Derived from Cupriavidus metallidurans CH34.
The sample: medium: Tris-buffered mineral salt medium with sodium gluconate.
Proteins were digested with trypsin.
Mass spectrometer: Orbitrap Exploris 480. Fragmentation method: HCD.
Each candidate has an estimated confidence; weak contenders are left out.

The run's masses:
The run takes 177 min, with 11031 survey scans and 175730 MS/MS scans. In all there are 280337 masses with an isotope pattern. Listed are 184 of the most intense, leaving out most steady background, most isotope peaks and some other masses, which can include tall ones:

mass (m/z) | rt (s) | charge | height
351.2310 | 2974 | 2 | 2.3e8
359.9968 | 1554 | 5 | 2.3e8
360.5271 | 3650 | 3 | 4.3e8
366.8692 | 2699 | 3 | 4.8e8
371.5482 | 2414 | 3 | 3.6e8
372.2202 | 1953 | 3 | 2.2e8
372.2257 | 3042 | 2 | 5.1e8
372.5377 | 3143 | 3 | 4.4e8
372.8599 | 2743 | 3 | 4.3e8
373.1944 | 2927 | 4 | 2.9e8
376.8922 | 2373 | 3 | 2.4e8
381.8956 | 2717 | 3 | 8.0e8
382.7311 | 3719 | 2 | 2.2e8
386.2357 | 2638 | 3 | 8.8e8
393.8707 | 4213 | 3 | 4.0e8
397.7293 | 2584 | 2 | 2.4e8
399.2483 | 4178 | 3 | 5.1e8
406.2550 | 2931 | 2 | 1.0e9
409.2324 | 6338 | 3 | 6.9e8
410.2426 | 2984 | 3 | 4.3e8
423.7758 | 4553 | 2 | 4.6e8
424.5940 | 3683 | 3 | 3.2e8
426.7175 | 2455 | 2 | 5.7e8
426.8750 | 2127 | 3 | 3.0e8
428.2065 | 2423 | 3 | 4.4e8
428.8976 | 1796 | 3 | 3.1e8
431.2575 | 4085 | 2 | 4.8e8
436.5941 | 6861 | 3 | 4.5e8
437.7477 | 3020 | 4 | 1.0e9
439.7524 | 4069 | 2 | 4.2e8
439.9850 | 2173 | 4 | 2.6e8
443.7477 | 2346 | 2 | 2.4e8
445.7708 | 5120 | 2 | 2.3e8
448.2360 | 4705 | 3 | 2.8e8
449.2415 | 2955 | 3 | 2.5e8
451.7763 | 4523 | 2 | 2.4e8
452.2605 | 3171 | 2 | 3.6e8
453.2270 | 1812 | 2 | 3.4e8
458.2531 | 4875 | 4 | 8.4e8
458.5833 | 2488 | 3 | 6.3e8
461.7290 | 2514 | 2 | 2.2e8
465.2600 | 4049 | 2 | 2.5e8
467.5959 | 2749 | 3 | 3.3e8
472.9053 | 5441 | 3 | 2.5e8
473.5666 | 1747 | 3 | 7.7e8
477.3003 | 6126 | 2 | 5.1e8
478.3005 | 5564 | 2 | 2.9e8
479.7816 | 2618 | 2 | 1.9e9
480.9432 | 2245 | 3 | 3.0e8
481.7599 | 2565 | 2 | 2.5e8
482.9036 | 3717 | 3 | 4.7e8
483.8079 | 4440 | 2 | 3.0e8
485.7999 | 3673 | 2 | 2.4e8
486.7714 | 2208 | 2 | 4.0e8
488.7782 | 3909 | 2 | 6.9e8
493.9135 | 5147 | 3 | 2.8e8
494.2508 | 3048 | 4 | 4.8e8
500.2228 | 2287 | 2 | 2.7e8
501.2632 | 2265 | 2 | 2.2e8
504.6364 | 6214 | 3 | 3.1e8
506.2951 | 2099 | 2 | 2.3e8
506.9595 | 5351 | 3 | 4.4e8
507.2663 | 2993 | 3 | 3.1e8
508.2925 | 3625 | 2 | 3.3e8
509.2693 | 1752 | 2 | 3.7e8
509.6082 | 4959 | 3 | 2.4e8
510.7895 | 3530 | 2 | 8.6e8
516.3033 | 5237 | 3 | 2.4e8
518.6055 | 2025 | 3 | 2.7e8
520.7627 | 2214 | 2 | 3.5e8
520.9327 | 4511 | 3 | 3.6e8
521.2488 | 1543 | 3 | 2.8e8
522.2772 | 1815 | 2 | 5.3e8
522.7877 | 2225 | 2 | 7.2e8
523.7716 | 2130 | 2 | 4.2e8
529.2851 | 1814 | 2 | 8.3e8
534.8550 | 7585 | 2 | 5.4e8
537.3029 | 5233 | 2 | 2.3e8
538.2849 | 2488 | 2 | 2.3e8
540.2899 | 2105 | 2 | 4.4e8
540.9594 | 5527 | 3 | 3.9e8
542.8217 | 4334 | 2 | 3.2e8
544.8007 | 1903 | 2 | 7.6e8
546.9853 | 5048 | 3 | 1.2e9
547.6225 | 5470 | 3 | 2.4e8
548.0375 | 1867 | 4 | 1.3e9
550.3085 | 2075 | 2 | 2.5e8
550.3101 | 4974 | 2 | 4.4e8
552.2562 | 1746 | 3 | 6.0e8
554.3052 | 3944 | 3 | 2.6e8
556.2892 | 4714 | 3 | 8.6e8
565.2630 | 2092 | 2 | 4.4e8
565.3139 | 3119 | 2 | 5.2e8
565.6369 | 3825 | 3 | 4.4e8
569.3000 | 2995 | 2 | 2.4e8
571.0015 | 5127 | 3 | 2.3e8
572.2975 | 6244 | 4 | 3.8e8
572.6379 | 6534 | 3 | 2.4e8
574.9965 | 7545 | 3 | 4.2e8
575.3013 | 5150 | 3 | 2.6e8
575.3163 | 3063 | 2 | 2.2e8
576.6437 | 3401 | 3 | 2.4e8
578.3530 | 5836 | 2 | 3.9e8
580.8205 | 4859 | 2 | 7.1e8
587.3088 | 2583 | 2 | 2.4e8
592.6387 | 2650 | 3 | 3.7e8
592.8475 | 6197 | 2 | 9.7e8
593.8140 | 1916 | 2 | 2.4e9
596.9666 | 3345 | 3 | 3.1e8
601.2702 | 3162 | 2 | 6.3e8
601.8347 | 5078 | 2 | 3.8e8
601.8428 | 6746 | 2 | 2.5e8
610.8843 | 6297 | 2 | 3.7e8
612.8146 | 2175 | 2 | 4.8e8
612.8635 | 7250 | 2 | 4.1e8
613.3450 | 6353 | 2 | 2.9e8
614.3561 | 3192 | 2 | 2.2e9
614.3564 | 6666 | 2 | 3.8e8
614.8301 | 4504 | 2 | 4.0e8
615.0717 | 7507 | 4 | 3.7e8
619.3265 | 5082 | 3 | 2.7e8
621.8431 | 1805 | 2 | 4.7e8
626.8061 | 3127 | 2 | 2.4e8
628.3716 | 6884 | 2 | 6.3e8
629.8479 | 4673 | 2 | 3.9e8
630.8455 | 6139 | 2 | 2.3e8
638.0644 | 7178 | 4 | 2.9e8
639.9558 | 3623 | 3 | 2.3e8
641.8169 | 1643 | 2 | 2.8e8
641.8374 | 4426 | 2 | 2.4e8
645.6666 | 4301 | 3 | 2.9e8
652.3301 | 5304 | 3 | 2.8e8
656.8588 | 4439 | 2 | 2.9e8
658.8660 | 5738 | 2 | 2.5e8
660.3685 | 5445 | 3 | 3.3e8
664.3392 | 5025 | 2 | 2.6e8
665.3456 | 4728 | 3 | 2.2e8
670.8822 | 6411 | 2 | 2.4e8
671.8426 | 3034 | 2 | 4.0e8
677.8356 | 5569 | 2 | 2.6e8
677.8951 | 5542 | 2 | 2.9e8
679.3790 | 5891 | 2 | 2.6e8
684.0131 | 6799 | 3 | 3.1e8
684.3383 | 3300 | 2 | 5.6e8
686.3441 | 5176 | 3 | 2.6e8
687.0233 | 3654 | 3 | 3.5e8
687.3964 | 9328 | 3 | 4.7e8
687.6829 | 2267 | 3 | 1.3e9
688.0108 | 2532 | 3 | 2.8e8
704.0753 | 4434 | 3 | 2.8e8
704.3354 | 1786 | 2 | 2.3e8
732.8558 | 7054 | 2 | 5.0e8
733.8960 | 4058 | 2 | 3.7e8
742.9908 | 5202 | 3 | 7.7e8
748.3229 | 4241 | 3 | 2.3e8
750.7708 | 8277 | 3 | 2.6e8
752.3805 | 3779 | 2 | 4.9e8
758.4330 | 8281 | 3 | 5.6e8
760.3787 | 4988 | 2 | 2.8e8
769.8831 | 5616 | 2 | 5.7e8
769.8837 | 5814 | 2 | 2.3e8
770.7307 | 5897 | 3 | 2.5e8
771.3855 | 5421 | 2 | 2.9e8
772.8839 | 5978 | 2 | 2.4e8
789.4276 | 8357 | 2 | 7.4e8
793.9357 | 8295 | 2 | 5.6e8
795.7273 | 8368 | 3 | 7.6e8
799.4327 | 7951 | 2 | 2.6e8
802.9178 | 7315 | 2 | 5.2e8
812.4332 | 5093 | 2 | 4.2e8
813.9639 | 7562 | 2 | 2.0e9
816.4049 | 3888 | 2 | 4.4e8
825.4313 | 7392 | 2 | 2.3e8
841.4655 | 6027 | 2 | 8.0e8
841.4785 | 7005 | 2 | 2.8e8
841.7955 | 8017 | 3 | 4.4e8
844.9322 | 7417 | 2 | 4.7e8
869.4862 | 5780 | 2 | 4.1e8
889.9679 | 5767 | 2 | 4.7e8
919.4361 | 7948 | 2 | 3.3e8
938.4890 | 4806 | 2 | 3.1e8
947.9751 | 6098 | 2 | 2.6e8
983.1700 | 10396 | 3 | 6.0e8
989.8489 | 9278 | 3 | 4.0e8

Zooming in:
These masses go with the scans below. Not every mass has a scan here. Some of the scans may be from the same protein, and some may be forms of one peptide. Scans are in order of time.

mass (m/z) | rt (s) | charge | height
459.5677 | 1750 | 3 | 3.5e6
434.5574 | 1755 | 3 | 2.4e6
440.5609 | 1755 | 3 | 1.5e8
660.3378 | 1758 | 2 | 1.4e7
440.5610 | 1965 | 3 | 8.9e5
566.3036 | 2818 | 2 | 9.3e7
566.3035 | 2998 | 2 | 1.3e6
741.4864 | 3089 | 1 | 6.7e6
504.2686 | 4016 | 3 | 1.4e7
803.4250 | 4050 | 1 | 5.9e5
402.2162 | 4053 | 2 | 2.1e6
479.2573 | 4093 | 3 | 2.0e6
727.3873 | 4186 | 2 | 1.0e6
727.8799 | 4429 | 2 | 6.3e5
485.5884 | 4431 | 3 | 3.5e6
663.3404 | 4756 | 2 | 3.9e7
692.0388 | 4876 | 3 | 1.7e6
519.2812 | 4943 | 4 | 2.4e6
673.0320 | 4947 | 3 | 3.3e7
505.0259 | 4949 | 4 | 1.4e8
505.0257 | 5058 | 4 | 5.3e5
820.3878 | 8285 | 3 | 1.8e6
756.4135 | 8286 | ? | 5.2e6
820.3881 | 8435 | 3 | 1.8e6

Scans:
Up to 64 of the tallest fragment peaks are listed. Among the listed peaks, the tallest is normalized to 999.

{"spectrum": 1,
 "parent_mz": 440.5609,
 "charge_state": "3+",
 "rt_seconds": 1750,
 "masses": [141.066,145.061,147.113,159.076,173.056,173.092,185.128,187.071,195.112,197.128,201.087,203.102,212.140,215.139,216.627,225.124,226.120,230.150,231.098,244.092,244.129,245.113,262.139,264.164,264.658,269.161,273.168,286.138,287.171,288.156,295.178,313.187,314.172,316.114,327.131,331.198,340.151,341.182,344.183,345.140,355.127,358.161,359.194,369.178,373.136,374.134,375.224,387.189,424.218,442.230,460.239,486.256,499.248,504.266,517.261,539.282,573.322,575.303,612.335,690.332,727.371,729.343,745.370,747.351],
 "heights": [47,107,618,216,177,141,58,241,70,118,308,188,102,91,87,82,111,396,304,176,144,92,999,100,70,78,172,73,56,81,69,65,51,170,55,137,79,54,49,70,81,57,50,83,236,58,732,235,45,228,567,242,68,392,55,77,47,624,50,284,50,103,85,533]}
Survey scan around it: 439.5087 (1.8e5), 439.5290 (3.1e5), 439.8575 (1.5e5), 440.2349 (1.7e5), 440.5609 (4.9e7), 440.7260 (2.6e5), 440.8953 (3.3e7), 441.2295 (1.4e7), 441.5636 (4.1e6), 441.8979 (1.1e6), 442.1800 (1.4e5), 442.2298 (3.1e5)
Annotated peaks: y1 (147.113), y2 (262.139), y3 (375.224), y4 (504.266), y5 (575.303), y5^2+ (288.156), y6 (690.332), y7 (747.351), b2 (230.150), b3 (331.198), b4 (460.239), b5 (573.322), b7 (745.370), y2-H2O (244.129), y2-NH3 (245.113), y4-H2O (486.256), y7-H2O (729.343), b2-H2O (212.140), b3-H2O (313.187), b3-NH3 (314.172), b4-H2O (442.230), b6-H2O (612.335), int(GD-CO) (145.061), int(DA-CO) (159.076), int(GD) (173.056), int(AE-CO) (173.092), int(DA) (187.071), int(AE) (201.087), int(TE-CO) (203.102), int(TE) (231.098), int(GDA) (244.092), int(IGD) (286.138), int(DAE) (316.114), int(EID-H2O) (340.151), int(KTE-H2O) (341.182), int(TEI) (344.183), int(EID) (358.161), int(KTE) (359.194), int(GDAE) (373.136)
Peptide: TKTEIGDAEIDK 99%
From: Trigger factor (tig, Q1LM61)

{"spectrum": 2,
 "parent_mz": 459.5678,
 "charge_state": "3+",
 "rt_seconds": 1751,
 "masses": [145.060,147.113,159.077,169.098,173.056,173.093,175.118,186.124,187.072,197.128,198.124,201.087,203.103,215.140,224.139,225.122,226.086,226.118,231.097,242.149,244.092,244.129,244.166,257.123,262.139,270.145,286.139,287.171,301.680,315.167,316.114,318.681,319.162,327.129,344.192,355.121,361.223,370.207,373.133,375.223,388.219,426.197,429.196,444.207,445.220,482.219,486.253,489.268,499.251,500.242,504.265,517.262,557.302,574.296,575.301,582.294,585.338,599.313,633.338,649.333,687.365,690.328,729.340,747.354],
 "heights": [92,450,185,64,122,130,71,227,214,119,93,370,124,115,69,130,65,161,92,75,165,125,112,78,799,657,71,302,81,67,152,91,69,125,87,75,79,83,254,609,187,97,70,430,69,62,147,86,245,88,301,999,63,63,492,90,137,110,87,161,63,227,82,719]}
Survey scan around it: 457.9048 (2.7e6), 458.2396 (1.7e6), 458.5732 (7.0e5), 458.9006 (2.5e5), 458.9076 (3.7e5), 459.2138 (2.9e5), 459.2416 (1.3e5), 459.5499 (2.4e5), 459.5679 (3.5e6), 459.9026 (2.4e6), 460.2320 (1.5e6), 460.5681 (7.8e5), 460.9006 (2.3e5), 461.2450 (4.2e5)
Against scan 1, this peptide measures about 57.02 Da heavier. Recurring here: that scan's y1, y2, y3, y4, y5, y6 and y7. Shifted by that mass: that scan's b2 to 287.171, b3 to 388.219, b4 to 517.262.
Annotated peaks: y1 (147.113), y2 (262.139), y3 (375.223), y4 (504.265), y5 (575.301), y6 (690.328), y7 (747.354), b1 (159.077), b2 (287.171), b3 (388.219), b4 (517.262), b6 (687.365), y2-H2O (244.129), y4-H2O (486.253), y7-H2O (729.340), b2-NH3 (270.145), b3-H2O (370.207), b4-H2O (499.251), a4 (489.268), int(GD-CO) (145.060), int(GD) (173.056), int(AE-CO) (173.093), int(DA) (187.072), int(AE) (201.087), int(TE-CO) (203.103), int(TE) (231.097), int(GDA) (244.092), int(IGD) (286.139), int(DAE) (316.114), int(GDAE) (373.133), int(DAEI) (429.196)
Peptide: (+57.02)-TKTEIGDAEIDK 65% or TK(+57.02)TEIGDAEIDK 20%
The peaks do not settle the modification site.
From: Trigger factor (tig, Q1LM61)

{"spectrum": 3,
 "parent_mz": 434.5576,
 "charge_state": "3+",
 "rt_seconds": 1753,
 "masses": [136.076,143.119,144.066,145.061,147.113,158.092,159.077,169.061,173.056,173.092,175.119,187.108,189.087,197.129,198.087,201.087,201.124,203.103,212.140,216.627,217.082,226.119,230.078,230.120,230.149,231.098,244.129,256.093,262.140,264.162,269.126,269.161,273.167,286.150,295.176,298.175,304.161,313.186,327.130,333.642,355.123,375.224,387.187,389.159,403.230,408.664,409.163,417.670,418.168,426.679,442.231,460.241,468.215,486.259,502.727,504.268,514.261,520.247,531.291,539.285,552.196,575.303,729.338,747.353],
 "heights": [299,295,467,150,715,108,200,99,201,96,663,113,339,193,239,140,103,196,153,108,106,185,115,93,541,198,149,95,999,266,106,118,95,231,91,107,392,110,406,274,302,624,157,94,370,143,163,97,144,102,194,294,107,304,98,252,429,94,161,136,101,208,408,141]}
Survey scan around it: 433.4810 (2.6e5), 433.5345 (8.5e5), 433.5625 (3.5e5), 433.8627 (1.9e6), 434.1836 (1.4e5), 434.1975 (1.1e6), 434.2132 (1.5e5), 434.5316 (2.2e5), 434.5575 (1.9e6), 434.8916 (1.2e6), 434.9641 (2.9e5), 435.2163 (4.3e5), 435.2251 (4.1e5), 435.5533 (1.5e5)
Annotated peaks: y1 (147.113), y2 (262.140), y3 (375.224), y4 (504.268), y5 (575.303), y7 (747.353), b2 (230.149), b3 (313.186), b4 (442.231), y2-H2O (244.129), y4-H2O (486.259), y7-H2O (729.338), b2-H2O (212.140), b3-H2O (295.176)
Peptide: TKT(-18.01)EIGDAEIDK 45% or TKTEIGD(-18.01)AEIDK 25% or T(-18.01)KTEIGDAEIDK 15% or another sequence or form 15%
The peaks do not settle the modification site.
From: Trigger factor (tig, Q1LM61)

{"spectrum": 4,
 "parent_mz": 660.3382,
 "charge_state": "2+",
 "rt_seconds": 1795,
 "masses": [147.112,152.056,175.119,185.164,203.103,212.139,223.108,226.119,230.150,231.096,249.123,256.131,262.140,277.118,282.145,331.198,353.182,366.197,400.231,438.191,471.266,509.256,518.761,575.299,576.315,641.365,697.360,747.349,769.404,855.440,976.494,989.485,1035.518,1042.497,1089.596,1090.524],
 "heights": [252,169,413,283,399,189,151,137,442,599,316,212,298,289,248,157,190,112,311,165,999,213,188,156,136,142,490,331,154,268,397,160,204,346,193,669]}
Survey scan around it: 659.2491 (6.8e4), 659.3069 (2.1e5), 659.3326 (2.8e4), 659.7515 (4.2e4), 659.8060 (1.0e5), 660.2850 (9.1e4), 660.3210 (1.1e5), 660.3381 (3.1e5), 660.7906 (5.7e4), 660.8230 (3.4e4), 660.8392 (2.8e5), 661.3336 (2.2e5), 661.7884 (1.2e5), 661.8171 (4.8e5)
The same neutral mass as scan 1, at another charge. Shared peaks include that scan's b2, b3, y1, y2, y5 and y7.
Annotated peaks: y1 (147.112), y2 (262.140), y5 (575.299), y7 (747.349), y9 (989.485), y10 (1090.524), b2 (230.150), b3 (331.198), b2-H2O (212.139)
Peptide: TKTEIGDAEIDK 99%
From: Trigger factor (tig, Q1LM61)

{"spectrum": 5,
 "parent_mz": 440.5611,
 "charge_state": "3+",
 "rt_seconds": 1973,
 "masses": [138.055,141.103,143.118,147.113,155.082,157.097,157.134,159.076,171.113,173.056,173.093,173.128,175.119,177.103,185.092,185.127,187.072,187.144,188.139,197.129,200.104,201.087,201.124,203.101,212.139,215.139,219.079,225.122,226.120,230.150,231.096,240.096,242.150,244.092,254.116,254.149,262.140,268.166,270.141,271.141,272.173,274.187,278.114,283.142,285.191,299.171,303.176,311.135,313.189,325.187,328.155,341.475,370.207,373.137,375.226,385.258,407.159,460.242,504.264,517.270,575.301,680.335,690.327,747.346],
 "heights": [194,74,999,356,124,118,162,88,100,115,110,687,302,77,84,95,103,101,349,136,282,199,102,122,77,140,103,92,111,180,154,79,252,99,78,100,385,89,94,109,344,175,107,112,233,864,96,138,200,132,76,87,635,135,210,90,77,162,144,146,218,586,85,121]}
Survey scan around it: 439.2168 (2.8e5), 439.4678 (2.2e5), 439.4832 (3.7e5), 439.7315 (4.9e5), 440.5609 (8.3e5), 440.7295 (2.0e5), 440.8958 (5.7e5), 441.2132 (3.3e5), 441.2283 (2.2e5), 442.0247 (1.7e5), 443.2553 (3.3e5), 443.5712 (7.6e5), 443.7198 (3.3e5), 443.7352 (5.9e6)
Same neutral mass as scan 4, at another charge, but 3 min later. The peaks in common include scan 4's b2, y1, y2, y5 and y7.
Annotated peaks: y1 (147.113), y2 (262.140), y3 (375.226), y4 (504.264), y5 (575.301), y6 (690.327), y7 (747.346), b2 (230.150), b4 (460.242), b2-H2O (212.139), b3-H2O (313.189), b3-H2O^2+ (157.097)
Peptide: TKTEIGDAEIDK 99%
From: Trigger factor (tig, Q1LM61)

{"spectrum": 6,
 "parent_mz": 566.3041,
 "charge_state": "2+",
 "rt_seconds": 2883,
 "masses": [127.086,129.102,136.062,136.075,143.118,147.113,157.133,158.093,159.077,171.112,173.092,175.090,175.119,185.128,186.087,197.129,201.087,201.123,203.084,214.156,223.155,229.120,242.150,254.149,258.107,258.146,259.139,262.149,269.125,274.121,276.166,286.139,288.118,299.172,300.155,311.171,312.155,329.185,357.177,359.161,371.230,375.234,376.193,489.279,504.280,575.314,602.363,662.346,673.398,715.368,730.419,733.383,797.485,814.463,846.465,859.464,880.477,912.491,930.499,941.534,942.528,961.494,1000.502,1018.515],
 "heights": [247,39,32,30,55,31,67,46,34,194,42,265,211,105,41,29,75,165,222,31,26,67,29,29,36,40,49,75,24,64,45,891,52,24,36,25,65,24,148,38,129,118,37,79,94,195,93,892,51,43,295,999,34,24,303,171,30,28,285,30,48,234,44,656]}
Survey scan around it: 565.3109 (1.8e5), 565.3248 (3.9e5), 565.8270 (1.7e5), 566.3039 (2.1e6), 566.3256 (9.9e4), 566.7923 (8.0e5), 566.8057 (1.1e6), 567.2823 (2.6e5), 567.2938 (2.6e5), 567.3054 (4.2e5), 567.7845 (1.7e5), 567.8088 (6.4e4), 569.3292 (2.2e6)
Annotated peaks: y1 (175.119), y2 (276.166), y3 (375.234), y4 (504.280), y5 (575.314), y6 (662.346), y7 (733.383), y8 (846.465), y9 (961.494), y10 (1018.515), b2 (171.112), b3 (286.139), y1-NH3 (158.093), y2-NH3 (259.139), y7-H2O (715.368), y10-H2O (1000.502), a2 (143.118), a3 (258.146), int(LA-CO) (157.133), int(AS) (159.077), int(AE-CO) (173.092), int(LA) (185.128), int(AE) (201.087), int(VT) (201.123), int(DL) (229.120), int(SAE) (288.118), int(DLA) (300.155), int(GDLA) (357.177)
Peptide: IGDLASAEVTR 99%
From: Trigger factor (tig, Q1LM61)
Looks chimeric with: AMAEGALLNSR [z=2] - b2 (203.084), y2 (262.149), b3 (274.121), y3 (376.193), y4 (489.279), y5 (602.363), y6 (673.398), y7 (730.419), y8 (859.464), y9 (930.499)

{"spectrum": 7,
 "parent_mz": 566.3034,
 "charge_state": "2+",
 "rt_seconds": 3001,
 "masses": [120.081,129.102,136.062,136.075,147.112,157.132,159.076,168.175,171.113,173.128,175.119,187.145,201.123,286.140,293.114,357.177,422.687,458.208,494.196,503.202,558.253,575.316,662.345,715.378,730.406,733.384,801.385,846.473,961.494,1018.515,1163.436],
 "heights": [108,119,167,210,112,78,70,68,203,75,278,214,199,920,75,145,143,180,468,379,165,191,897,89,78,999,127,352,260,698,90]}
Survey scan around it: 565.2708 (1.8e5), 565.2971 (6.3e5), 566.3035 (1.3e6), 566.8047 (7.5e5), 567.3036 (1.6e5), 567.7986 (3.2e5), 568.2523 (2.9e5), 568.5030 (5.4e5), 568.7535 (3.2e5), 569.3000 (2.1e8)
The same precursor as scan 6, but 2 min later. Shared peaks include that scan's b3, y1, y5, y6, y7, y8, y9 and y10.
Annotated peaks: y1 (175.119), y5 (575.316), y6 (662.345), y7 (733.384), y8 (846.473), y9 (961.494), y10 (1018.515), b2 (171.113), b3 (286.140), y7-H2O (715.378), int(AS) (159.076), int(VT-CO) (173.128), int(VT) (201.123), int(GDLA) (357.177)
Peptide: IGDLASAEVTR 99%
From: Trigger factor (tig, Q1LM61)

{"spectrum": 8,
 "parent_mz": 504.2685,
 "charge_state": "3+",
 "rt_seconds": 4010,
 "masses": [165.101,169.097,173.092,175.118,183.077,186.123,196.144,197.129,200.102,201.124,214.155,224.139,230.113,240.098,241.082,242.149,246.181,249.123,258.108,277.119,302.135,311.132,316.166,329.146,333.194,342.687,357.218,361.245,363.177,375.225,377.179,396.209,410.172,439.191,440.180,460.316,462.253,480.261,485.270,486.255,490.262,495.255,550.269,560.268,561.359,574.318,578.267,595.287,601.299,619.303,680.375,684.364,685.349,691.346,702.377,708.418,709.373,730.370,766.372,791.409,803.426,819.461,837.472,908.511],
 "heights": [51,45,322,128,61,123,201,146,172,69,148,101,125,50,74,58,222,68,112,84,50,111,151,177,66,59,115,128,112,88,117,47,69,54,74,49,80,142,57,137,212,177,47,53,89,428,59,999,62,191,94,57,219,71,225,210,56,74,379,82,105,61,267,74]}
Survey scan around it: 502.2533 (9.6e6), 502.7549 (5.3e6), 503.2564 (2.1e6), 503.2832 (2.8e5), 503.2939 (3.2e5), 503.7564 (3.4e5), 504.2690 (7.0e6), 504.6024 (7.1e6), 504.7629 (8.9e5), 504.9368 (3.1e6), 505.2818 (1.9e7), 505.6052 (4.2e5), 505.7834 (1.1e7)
Annotated peaks: y2 (246.181), y3 (375.225), y5 (574.318), y6 (702.377), y7 (803.426), b1 (186.123), b2 (333.194), b3 (480.261), b4 (595.287), y4-H2O (485.270), y4-NH3 (486.255), y6-H2O (684.364), y6-NH3 (685.349), y6-H2O^2+ (342.687), b2-NH3 (316.166), b3-H2O (462.253), b4-NH3 (578.267), b5-NH3 (691.346), b6-H2O (791.409), b6-H2O^2+ (396.209), int(QA) (200.102), int(TQ) (230.113), int(QE-H2O) (240.098), int(QE) (258.108), int(AQE) (329.146), int(FFD) (410.172)
Peptide: (+57.02)-KFFDITQAQEVK 65% or K(+57.02)FFDITQAQEVK 25%
The peaks do not settle the modification site.
From: Trigger factor (tig, Q1LM61)

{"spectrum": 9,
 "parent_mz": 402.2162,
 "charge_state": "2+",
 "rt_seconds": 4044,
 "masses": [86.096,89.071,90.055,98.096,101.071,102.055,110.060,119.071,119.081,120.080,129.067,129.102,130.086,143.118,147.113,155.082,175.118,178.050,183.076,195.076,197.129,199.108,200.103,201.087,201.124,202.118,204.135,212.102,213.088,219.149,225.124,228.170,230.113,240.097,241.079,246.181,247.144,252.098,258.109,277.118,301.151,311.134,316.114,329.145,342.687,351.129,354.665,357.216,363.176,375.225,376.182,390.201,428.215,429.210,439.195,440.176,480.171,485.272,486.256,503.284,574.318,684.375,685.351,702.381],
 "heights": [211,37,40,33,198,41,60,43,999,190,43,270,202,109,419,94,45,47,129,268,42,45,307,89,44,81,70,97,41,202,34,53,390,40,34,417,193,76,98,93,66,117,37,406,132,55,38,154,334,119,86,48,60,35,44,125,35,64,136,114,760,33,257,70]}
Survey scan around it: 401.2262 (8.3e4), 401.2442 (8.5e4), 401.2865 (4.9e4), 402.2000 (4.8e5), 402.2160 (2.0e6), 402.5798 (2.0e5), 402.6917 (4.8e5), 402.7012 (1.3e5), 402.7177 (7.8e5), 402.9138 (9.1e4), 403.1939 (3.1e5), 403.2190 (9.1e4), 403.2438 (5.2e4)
Annotated peaks: y1 (147.113), y2 (246.181), y3 (375.225), y4 (503.284), y5 (574.318), y6 (702.381), b2 (230.113), b3 (301.151), b4 (429.210), y1-H2O (129.102), y1-NH3 (130.086), y2-H2O (228.170), y3-H2O (357.216), y4-H2O (485.272), y4-NH3 (486.256), y6-H2O (684.375), y6-NH3 (685.351), y6-H2O^2+ (342.687), b2-H2O (212.102), b2-NH3 (213.088), a2 (202.118), int(AQE-H2O) (311.134), int(AQE) (329.145), int(AQEV) (428.215), Q immonium (101.071), E immonium (102.055)
Peptide: TQAQEVK 99%
From: Trigger factor (tig, Q1LM61)

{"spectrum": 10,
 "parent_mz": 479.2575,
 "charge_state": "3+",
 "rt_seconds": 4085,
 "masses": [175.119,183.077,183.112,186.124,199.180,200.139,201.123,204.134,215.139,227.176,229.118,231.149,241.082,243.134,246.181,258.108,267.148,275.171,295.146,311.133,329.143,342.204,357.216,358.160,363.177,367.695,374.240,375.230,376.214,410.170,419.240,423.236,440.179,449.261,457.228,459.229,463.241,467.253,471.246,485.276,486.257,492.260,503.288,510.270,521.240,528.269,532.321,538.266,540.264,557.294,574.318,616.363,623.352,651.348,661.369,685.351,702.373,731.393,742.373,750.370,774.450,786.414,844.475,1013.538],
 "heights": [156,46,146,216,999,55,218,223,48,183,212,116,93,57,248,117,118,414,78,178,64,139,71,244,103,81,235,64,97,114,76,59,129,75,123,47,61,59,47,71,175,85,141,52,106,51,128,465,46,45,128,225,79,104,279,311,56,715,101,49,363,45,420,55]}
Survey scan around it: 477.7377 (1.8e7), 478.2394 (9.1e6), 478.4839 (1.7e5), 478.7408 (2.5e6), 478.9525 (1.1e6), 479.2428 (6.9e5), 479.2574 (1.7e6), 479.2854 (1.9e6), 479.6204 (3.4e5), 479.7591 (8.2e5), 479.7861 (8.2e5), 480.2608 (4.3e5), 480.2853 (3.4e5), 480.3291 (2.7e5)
Against scan 9, this peptide measures about 632.33 Da heavier. Shared peaks include scan 9's y2, y3, y4, y5 and y6.
Annotated peaks: y2 (246.181), y3 (375.230), y4 (503.288), y5 (574.318), y6 (702.373), y9 (1013.538), b3 (423.236), b4 (538.266), b5 (651.348), b6^2+ (367.695), b8^2+ (467.253), y3-H2O (357.216), y4-H2O (485.276), y4-NH3 (486.257), y5-NH3 (557.294), y6-NH3 (685.351), b4-NH3 (521.240), a4 (510.270), a5 (623.352), int(AQE-H2O) (311.133), int(AQE) (329.143), int(FFD) (410.170)
Peptide: KFFDIT(-18.01)QAQEVK 90%
From: Trigger factor (tig, Q1LM61)

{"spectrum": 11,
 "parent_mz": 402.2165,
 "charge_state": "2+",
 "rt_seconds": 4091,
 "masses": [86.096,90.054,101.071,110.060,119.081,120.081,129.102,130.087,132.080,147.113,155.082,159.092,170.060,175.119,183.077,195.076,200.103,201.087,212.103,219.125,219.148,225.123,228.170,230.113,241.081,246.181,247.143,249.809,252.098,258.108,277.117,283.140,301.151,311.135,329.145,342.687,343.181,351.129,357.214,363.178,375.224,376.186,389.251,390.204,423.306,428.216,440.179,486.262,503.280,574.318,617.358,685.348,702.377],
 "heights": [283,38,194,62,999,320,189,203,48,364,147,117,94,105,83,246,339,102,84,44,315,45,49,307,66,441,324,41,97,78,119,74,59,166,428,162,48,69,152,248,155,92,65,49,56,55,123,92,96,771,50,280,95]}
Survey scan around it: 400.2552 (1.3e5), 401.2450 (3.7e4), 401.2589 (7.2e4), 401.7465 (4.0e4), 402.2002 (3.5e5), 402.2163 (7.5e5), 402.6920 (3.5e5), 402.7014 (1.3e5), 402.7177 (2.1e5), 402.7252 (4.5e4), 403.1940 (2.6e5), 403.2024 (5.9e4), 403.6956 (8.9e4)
Same precursor as scan 9. Shared peaks include scan 9's b2, b3, y1, y2, y3, y4, y5 and y6.
Annotated peaks: y1 (147.113), y2 (246.181), y3 (375.224), y4 (503.280), y5 (574.318), y6 (702.377), b2 (230.113), b3 (301.151), y1-H2O (129.102), y1-NH3 (130.087), y2-H2O (228.170), y3-H2O (357.214), y6-NH3 (685.348), y6-H2O^2+ (342.687), y6-NH3^2+ (343.181), b2-H2O (212.103), b3-H2O (283.140), int(AQE-H2O) (311.135), int(AQE) (329.145), int(AQEV) (428.216), Q immonium (101.071)
Peptide: TQAQEVK 99%
From: Trigger factor (tig, Q1LM61)

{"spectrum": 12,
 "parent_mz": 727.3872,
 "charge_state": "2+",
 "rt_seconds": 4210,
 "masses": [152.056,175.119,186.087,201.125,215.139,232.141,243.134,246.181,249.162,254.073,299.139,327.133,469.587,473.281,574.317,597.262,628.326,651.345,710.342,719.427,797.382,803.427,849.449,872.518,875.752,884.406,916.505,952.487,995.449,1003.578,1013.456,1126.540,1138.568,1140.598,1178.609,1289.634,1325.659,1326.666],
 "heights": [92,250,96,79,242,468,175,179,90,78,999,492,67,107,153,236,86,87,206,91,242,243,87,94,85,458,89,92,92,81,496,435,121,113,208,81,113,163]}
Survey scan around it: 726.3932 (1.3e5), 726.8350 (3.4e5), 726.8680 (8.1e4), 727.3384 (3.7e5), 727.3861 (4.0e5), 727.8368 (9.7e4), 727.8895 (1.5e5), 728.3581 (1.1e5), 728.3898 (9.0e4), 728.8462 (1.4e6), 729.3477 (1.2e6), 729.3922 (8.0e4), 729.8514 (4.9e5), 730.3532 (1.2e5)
Compared with scan 10, this peptide measures about 18.01 Da heavier. Shared peaks include that scan's b5, y2 and y5.
Annotated peaks: y2 (246.181), y5 (574.317), y7 (803.427), y8 (916.505), y10 (1178.609), y11 (1325.659), b5 (651.345), b11-H2O (1289.634), y11 isotope (1326.666)
Peptide: KFFDITQAQEVK 99%
From: Trigger factor (tig, Q1LM61)
Looks chimeric with: YYLESSLYSDGR [z=2] - y1 (175.119), y2 (232.141), b2 (327.133), y5 (597.262), y6 (710.342), y8 (884.406), y9 (1013.456), y10 (1126.540)

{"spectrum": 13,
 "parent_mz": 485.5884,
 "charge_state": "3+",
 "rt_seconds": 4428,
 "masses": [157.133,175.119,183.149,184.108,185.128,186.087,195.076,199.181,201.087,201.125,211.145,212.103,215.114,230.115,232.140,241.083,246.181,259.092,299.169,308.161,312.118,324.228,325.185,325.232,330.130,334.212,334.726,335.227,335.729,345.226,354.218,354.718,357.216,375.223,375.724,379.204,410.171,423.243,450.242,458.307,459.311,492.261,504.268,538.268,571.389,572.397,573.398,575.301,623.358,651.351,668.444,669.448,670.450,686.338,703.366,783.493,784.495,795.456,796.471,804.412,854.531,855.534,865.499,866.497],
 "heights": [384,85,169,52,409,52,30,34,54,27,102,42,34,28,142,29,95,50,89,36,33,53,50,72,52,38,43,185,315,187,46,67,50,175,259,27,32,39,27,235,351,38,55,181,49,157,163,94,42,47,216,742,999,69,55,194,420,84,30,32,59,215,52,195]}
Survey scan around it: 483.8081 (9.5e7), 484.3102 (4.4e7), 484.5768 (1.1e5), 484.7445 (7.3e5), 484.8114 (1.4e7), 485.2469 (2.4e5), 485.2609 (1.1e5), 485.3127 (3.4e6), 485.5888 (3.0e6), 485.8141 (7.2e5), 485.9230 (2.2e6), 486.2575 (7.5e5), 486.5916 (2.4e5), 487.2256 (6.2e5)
Compared with scan 12, the neutral mass is about 0.98 Da heavier. Recurring here: scan 12's b5 and y2. Moved by the same mass: that scan's y5 to 575.301, y7 to 804.412.
Annotated peaks: y2 (246.181), y3 (375.223), y4 (504.268), y5 (575.301), y6 (703.366), y7 (804.412), b3 (423.243), b4 (538.268), b5 (651.351), y3-H2O (357.216), y6-NH3 (686.338), y8-H2O^2+ (450.242), a5 (623.358)
Peptide: KFFDITQAQ(+0.98)EVK 90%
From: Trigger factor (tig, Q1LM61)

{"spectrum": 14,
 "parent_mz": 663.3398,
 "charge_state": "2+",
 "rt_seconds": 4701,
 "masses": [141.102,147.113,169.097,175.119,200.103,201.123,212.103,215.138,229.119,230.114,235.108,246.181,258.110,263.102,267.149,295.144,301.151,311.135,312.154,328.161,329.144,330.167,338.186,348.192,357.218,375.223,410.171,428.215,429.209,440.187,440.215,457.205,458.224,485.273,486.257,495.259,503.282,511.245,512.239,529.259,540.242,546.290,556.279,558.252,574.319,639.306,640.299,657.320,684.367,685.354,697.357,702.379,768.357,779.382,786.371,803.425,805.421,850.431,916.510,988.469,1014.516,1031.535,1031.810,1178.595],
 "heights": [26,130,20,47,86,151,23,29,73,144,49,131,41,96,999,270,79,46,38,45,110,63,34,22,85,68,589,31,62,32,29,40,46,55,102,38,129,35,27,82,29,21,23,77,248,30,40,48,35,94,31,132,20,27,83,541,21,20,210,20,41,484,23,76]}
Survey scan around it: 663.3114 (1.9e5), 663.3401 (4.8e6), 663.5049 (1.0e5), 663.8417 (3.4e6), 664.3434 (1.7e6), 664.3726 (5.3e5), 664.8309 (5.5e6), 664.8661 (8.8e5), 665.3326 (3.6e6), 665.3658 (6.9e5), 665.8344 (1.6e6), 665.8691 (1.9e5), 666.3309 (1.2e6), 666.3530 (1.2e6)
Against scan 12, this peptide measures about 128.09 Da lighter. Shared peaks include scan 12's y2, y5, y7, y8 and y10.
Annotated peaks: y1 (147.113), y2 (246.181), y3 (375.223), y4 (503.282), y5 (574.319), y6 (702.379), y7 (803.425), y8 (916.510), y9 (1031.535), y10 (1178.595), b2 (295.144), b3 (410.171), y4-H2O (485.273), y4-NH3 (486.257), y6-H2O (684.367), y6-NH3 (685.354), y9-NH3 (1014.516), a2 (267.149), int(QA) (200.103), int(DI-CO) (201.123), int(TQ-H2O) (212.103), int(IT) (215.138), int(DI) (229.119), int(TQ) (230.114), int(FD-CO) (235.108), int(QE) (258.110), int(FD) (263.102), int(TQA) (301.151), int(AQE-H2O) (311.135), int(DIT-H2O) (312.154), int(QAQ) (328.161), int(AQE) (329.144), int(DIT) (330.167), int(AQEV) (428.215), int(TQAQ) (429.209), int(QAQE) (457.205), int(DITQ) (458.224)
Peptide: FFDITQAQEVK 99%
From: Trigger factor (tig, Q1LM61)

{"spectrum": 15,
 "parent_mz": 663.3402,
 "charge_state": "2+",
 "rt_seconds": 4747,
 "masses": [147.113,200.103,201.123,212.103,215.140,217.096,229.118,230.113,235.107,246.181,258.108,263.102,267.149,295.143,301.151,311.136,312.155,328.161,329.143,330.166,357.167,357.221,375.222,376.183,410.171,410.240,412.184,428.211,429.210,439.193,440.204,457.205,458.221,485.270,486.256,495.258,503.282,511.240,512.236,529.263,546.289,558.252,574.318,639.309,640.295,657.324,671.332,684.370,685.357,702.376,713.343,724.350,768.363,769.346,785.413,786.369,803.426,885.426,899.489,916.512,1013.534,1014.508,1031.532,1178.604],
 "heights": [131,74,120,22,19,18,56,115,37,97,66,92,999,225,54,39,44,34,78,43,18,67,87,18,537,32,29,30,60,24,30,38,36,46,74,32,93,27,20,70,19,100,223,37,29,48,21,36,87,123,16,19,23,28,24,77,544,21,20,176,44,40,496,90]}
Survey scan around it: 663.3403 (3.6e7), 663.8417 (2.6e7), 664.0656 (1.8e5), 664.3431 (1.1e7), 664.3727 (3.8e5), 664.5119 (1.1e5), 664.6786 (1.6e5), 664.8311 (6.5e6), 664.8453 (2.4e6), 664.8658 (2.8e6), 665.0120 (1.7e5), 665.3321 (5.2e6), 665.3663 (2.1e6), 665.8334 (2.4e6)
Same precursor as scan 14. Shared peaks include that scan's y3, y4, y5, y6, y7, y8, y9 and y10.
Annotated peaks: y1 (147.113), y2 (246.181), y3 (375.222), y4 (503.282), y5 (574.318), y6 (702.376), y7 (803.426), y8 (916.512), y9 (1031.532), y10 (1178.604), b2 (295.143), b3 (410.171), y4-H2O (485.270), y4-NH3 (486.256), y6-H2O (684.370), y6-NH3 (685.357), y7-H2O (785.413), y8-NH3 (899.489), y9-H2O (1013.534), y9-NH3 (1014.508), a2 (267.149), int(QA) (200.103), int(DI-CO) (201.123), int(TQ-H2O) (212.103), int(IT) (215.140), int(DI) (229.118), int(TQ) (230.113), int(FD-CO) (235.107), int(QE) (258.108), int(FD) (263.102), int(TQA) (301.151), int(AQE-H2O) (311.136), int(DIT-H2O) (312.155), int(QAQ) (328.161), int(AQE) (329.143), int(DIT) (330.166), int(AQEV) (428.211), int(TQAQ) (429.210), int(QAQE) (457.205), int(DITQ) (458.221)
Peptide: FFDITQAQEVK 99%
From: Trigger factor (tig, Q1LM61)

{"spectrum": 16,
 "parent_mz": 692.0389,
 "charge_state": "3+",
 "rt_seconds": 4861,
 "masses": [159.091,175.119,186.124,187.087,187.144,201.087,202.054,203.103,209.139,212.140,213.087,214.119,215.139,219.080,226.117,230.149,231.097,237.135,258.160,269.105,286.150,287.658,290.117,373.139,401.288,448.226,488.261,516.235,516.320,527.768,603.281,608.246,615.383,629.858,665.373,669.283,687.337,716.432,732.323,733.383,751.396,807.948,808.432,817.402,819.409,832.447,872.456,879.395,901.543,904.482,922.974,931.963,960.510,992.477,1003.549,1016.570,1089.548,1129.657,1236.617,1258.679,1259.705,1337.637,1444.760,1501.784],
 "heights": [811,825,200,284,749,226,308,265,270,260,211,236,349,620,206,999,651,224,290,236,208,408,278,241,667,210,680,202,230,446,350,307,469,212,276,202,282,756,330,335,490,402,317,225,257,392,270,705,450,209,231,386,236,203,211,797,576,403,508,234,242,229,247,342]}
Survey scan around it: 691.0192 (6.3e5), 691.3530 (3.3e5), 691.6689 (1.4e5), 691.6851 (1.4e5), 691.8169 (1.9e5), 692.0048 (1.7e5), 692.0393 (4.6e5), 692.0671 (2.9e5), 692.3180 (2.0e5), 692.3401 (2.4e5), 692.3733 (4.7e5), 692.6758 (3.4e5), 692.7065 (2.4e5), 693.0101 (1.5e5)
Relative to scan 4, the neutral mass is about 754.43 Da heavier. Recurring here: scan 4's b2. Moved by the same mass: that scan's y1 to 901.543 (y7 here), y2 to 1016.570 (y8 here), y7 to 1501.784 (y13 here).
Annotated peaks: y1 (175.119), y3 (401.288), y4 (516.320), y5 (615.383), y6 (716.432), y7 (901.543), y8 (1016.570), y9 (1129.657), y10^2+ (629.858), y11^2+ (665.373), y12 (1444.760), y13 (1501.784), y13^2+ (751.396), y14^2+ (807.948), y15^2+ (872.456), y16^2+ (922.974), b2 (230.149), b2-H2O (212.140)
Peptide: TKTEIGDAEIDK(+57.02)TVDILR 90%
From: Trigger factor (tig, Q1LM61)

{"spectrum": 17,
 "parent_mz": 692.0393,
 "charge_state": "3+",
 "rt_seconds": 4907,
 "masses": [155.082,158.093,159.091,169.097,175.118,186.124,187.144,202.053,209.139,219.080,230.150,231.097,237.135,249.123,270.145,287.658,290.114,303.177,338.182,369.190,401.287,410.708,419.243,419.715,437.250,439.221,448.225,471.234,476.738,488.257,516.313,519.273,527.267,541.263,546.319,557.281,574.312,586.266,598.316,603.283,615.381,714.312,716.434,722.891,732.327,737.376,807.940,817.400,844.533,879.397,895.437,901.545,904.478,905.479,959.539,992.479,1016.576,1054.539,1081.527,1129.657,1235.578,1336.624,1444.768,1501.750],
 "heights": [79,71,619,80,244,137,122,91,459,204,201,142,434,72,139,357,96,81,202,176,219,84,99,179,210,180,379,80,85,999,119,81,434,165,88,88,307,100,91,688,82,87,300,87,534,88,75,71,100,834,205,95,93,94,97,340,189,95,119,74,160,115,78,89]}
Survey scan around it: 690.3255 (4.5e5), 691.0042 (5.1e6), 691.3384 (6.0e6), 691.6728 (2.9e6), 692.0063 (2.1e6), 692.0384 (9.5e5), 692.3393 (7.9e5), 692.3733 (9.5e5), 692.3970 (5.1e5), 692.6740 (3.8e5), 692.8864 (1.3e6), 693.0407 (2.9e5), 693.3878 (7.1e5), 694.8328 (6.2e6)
Annotated peaks: y1 (175.118), y3 (401.287), y4 (516.313), y5 (615.381), y6 (716.434), y7 (901.545), y8 (1016.576), y9 (1129.657), y12 (1444.768), y12^2+ (722.891), y14^2+ (807.940), b2 (230.150), y1-NH3 (158.093)
Peptide: TKTEIGDAEIDK(+57.02)TVDILR 40% or another sequence or form 60%
From: Trigger factor (tig, Q1LM61), if the peptide is right

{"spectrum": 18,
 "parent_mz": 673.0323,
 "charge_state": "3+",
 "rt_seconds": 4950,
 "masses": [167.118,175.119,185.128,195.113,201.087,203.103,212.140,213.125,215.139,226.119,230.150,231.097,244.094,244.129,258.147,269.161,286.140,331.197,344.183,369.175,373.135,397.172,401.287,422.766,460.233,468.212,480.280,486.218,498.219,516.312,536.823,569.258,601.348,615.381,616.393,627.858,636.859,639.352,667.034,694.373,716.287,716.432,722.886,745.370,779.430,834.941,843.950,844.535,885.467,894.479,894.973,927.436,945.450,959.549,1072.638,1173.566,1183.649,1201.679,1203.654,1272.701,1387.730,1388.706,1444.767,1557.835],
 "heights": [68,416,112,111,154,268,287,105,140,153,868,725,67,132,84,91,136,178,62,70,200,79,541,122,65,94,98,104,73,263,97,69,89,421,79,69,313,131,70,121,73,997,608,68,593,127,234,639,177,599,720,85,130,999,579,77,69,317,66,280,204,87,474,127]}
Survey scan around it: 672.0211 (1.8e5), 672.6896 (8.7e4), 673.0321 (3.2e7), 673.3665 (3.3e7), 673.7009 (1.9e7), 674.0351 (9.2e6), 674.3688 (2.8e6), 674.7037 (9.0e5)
Against scan 16, the neutral mass is about 57.02 Da lighter. Recurring here: scan 16's b2, y1, y3, y4, y5 and y6. Shifted by that mass, divided by the ion's charge: scan 16's y7 to 844.535, y8 to 959.549, y9 to 1072.638, y10^2+ to 601.348, y11^2+ to 636.859.
Annotated peaks: y1 (175.119), y3 (401.287), y4 (516.312), y5 (615.381), y6 (716.432), y7 (844.535), y7^2+ (422.766), y8 (959.549), y8^2+ (480.280), y9 (1072.638), y9^2+ (536.823), y10 (1201.679), y10^2+ (601.348), y11 (1272.701), y11^2+ (636.859), y12 (1387.730), y12^2+ (694.373), y13 (1444.767), y13^2+ (722.886), y14 (1557.835), y14^2+ (779.430), y15^2+ (843.950), y16^2+ (894.479), y17^3+ (639.352), b2 (230.150), b3 (331.197), b4 (460.233), b7 (745.370), b9 (945.450), b11 (1173.566), y10-H2O (1183.649), y11-H2O^2+ (627.858), y15-H2O^2+ (834.941), y16-H2O^2+ (885.467), b2-H2O (212.140), b2-NH3 (213.125), b9-H2O (927.436), precursor-H2O^3+ (667.034), int(AE) (201.087), int(TE-CO) (203.103), int(TE) (231.097), int(GDA) (244.094), int(DK) (244.129), int(IGD) (286.140), int(TEI) (344.183), int(GDAE) (373.135), y16^2+ isotope (894.973)
Peptide: TKTEIGDAEIDKTVDILR 99%
From: Trigger factor (tig, Q1LM61)

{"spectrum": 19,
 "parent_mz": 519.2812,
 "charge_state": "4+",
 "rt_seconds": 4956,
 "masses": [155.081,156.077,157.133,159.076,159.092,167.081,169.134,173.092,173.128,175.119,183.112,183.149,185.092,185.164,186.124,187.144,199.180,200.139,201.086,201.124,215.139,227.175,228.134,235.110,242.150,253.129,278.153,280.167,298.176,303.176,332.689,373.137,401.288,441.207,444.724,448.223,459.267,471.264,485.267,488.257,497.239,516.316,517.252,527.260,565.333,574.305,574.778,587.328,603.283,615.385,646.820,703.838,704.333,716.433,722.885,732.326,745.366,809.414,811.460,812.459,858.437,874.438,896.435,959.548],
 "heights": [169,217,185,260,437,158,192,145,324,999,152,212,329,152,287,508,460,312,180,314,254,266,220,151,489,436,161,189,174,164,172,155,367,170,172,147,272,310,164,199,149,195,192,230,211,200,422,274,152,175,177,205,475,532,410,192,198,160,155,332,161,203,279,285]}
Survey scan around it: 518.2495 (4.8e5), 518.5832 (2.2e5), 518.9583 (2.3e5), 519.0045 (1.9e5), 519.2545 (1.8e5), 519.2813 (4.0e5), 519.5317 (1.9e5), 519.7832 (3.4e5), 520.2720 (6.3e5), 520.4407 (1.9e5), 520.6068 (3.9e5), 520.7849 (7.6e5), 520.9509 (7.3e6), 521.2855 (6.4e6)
Annotated peaks: y1 (175.119), y3 (401.288), y4 (516.316), y5 (615.385), y6 (716.433), y9^2+ (565.333), y12^2+ (722.885), b7 (745.366)
Peptide: TKTEIGDAEIDK(+57.02)TVDILR 25% or (+57.02)-TKTEIGDAEIDKTVDILR 5% or another sequence or form 70%
The peaks do not settle the modification site.
From: Trigger factor (tig, Q1LM61), if the peptide is right

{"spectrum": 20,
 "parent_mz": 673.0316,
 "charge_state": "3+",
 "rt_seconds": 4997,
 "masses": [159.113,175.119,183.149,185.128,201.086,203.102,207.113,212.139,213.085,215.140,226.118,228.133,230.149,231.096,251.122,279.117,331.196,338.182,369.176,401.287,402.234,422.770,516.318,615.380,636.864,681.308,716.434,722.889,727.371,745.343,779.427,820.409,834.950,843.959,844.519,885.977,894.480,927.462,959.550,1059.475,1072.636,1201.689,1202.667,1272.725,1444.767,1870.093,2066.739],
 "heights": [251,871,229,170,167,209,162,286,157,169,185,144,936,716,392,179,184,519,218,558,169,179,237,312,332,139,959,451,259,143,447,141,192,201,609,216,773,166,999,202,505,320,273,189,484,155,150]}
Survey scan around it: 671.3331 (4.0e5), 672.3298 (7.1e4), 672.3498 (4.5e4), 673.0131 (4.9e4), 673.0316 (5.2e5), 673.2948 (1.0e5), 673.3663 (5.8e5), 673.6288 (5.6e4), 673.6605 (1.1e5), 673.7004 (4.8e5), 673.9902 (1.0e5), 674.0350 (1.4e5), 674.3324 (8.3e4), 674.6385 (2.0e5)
The same precursor as scan 18. Recurring here: that scan's y10, y11, y11^2+, y13, y13^2+, y14^2+, y15^2+ and y16^2+.
Annotated peaks: y1 (175.119), y3 (401.287), y4 (516.318), y5 (615.380), y6 (716.434), y7 (844.519), y7^2+ (422.770), y8 (959.550), y9 (1072.636), y10 (1201.689), y11 (1272.725), y11^2+ (636.864), y13 (1444.767), y13^2+ (722.889), y14^2+ (779.427), y15^2+ (843.959), y16^2+ (894.480), b2 (230.149), b3 (331.196), y15-H2O^2+ (834.950), y16-NH3^2+ (885.977), b2-H2O (212.139), b7-H2O (727.371), int(AE) (201.086), int(TE-CO) (203.102), int(TE) (231.096)
Peptide: TKTEIGDAEIDKTVDILR 99%
From: Trigger factor (tig, Q1LM61)

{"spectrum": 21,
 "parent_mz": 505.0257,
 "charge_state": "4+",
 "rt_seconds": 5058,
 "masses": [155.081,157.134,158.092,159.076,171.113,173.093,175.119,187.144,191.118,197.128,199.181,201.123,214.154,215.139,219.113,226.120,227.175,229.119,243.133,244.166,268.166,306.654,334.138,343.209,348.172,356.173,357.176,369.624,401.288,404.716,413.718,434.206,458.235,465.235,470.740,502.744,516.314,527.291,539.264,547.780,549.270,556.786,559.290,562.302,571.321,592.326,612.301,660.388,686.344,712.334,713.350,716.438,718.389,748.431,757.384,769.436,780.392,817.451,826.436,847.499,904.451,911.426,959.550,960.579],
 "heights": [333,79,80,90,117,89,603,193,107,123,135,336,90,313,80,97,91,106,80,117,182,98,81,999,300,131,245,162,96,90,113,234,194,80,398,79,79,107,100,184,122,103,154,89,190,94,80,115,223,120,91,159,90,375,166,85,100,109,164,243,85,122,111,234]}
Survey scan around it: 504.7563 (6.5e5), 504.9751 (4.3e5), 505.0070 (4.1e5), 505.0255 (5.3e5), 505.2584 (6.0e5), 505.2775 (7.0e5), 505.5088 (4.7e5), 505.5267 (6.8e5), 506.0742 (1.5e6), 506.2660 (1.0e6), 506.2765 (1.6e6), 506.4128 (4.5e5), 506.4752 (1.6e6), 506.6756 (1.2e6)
Same neutral mass as scan 20, at another charge. Shared peaks include scan 20's y1, y3, y4, y6 and y8.
Annotated peaks: y1 (175.119), y3 (401.288), y4 (516.314), y6 (716.438), y8 (959.550), y1-NH3 (158.092)
Peptide: TKTEIGDAEIDKTVDILR 90%
From: Trigger factor (tig, Q1LM61)
Looks chimeric with: RGHNFTLNATFADIDPAR [z=4] - y3 (343.209), y4 (458.235), b4 (465.235), y5 (571.321), b5 (612.301), y6 (686.344), b6 (713.350), y7 (757.384), b7 (826.436), y8 (904.451)

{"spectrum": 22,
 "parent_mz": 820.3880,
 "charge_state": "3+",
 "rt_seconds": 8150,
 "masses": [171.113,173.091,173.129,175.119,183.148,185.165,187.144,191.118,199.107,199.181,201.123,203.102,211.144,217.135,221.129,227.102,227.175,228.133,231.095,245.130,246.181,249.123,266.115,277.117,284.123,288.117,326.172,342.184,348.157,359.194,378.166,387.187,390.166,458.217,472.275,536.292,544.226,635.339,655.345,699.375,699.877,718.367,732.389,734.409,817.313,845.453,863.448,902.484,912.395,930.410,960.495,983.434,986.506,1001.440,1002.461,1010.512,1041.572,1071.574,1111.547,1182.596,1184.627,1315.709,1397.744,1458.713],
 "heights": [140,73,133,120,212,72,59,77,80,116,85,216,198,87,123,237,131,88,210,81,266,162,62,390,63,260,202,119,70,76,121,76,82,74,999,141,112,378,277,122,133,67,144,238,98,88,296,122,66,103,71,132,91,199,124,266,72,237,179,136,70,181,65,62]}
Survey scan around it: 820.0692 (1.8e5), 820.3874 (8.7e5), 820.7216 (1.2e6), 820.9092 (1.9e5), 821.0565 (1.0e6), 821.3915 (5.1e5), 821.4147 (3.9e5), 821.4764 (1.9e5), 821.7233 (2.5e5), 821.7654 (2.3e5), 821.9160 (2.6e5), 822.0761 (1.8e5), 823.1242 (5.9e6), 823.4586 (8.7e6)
Annotated peaks: y2 (246.181), y4 (472.275), y5 (635.339), y6 (734.409), y7 (863.448), y8 (1010.512), y9 (1111.547), y10 (1182.596), y12 (1458.713), b2 (231.095), b3 (288.117), b4 (387.187), b5 (458.217), b8 (817.313), b9 (930.410), b10 (1001.440), y6-NH3^2+ (359.194), y7-H2O (845.453), b9-H2O (912.395), b10-H2O (983.434), a2 (203.102), int(VA) (171.113), int(AT) (173.091), int(PE-CO) (199.107), int(TF-CO) (221.129), int(PE) (227.102), int(GVA) (228.133), int(TF) (249.123), int(FE) (277.117), int(PEV) (326.172), int(AFE) (348.157), int(TFE) (378.166), int(YPE) (390.166)
Peptide: TEGVADDELAFEATFEVYPEVK 99%
From: Trigger factor (tig, Q1LM61)

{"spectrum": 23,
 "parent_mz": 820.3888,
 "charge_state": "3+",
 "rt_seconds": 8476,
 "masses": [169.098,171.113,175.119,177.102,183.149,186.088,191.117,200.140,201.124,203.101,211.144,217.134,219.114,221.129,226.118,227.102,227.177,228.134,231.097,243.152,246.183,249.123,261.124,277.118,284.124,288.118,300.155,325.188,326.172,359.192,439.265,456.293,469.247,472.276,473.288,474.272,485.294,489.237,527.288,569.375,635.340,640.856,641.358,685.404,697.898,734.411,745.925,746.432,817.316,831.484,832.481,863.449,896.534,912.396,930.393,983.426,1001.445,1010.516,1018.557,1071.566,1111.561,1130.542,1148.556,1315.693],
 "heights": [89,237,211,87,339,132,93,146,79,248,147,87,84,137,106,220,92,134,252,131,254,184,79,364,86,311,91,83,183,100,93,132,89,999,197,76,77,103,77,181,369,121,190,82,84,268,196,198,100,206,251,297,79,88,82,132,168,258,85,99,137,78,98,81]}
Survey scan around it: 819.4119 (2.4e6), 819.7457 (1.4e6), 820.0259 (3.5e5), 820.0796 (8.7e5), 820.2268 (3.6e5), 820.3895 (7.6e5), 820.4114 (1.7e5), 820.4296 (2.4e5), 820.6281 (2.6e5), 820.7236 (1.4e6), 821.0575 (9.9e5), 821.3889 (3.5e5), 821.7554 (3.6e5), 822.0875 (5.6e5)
Same precursor as scan 22, but 5 min later. Recurring here: that scan's b10, y2, y4, y5, y6, y7, y8 and y9.
Annotated peaks: y2 (246.183), y4 (472.276), y5 (635.340), y6 (734.411), y7 (863.449), y8 (1010.516), y9 (1111.561), b2 (231.097), b3 (288.118), b8 (817.316), b9 (930.393), b10 (1001.445), y6-NH3^2+ (359.192), b9-H2O (912.396), b10-H2O (983.426), a2 (203.101), int(GVA) (228.134), int(PEV) (326.172), int(EVYP) (489.237)
Peptide: TEGVADDELAFEATFEVYPEVK 99%
From: Trigger factor (tig, Q1LM61)

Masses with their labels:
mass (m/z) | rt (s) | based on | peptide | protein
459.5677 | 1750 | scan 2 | (+57.02)-TKTEIGDAEIDK (site uncertain) | tig
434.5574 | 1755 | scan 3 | TKT(-18.01)EIGDAEIDK (site uncertain) | tig
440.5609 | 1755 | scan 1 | TKTEIGDAEIDK | tig
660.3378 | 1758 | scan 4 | TKTEIGDAEIDK | tig
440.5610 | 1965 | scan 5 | TKTEIGDAEIDK | tig
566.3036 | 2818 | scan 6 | IGDLASAEVTR | tig
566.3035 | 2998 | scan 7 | IGDLASAEVTR | tig
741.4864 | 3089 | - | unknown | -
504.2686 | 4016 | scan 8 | (+57.02)-KFFDITQAQEVK (site uncertain) | tig
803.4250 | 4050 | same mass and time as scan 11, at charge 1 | TQAQEVK | tig
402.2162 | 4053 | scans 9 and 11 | TQAQEVK | tig
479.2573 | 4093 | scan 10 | KFFDIT(-18.01)QAQEVK | tig
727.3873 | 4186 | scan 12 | KFFDITQAQEVK | tig
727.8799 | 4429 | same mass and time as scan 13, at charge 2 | KFFDITQAQ(+0.98)EVK | tig
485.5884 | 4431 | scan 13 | KFFDITQAQ(+0.98)EVK | tig
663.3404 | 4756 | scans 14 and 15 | FFDITQAQEVK | tig
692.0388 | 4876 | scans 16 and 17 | TKTEIGDAEIDK(+57.02)TVDILR | tig
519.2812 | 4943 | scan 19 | TKTEIGDAEIDK(+57.02)TVDILR (only a guess) | tig, if the peptide is right
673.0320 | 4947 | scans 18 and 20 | TKTEIGDAEIDKTVDILR | tig
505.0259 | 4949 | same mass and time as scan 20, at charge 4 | TKTEIGDAEIDKTVDILR | tig
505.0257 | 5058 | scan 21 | TKTEIGDAEIDKTVDILR | tig
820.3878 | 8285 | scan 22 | TEGVADDELAFEATFEVYPEVK | tig
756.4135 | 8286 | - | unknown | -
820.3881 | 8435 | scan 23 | TEGVADDELAFEATFEVYPEVK | tig

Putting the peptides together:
- Scans 1, 2, 3, 4, 5, 6, 7, 8, 9, 10, 11, 12, 13, 14, 15, 16, 18, 20, 21, 22 and 23: 7 peptides of Trigger factor (tig, Q1LM61). These scans cover residues 74-85 and 96-146 of its 449 residues. Scans 17 and 19 may belong here too.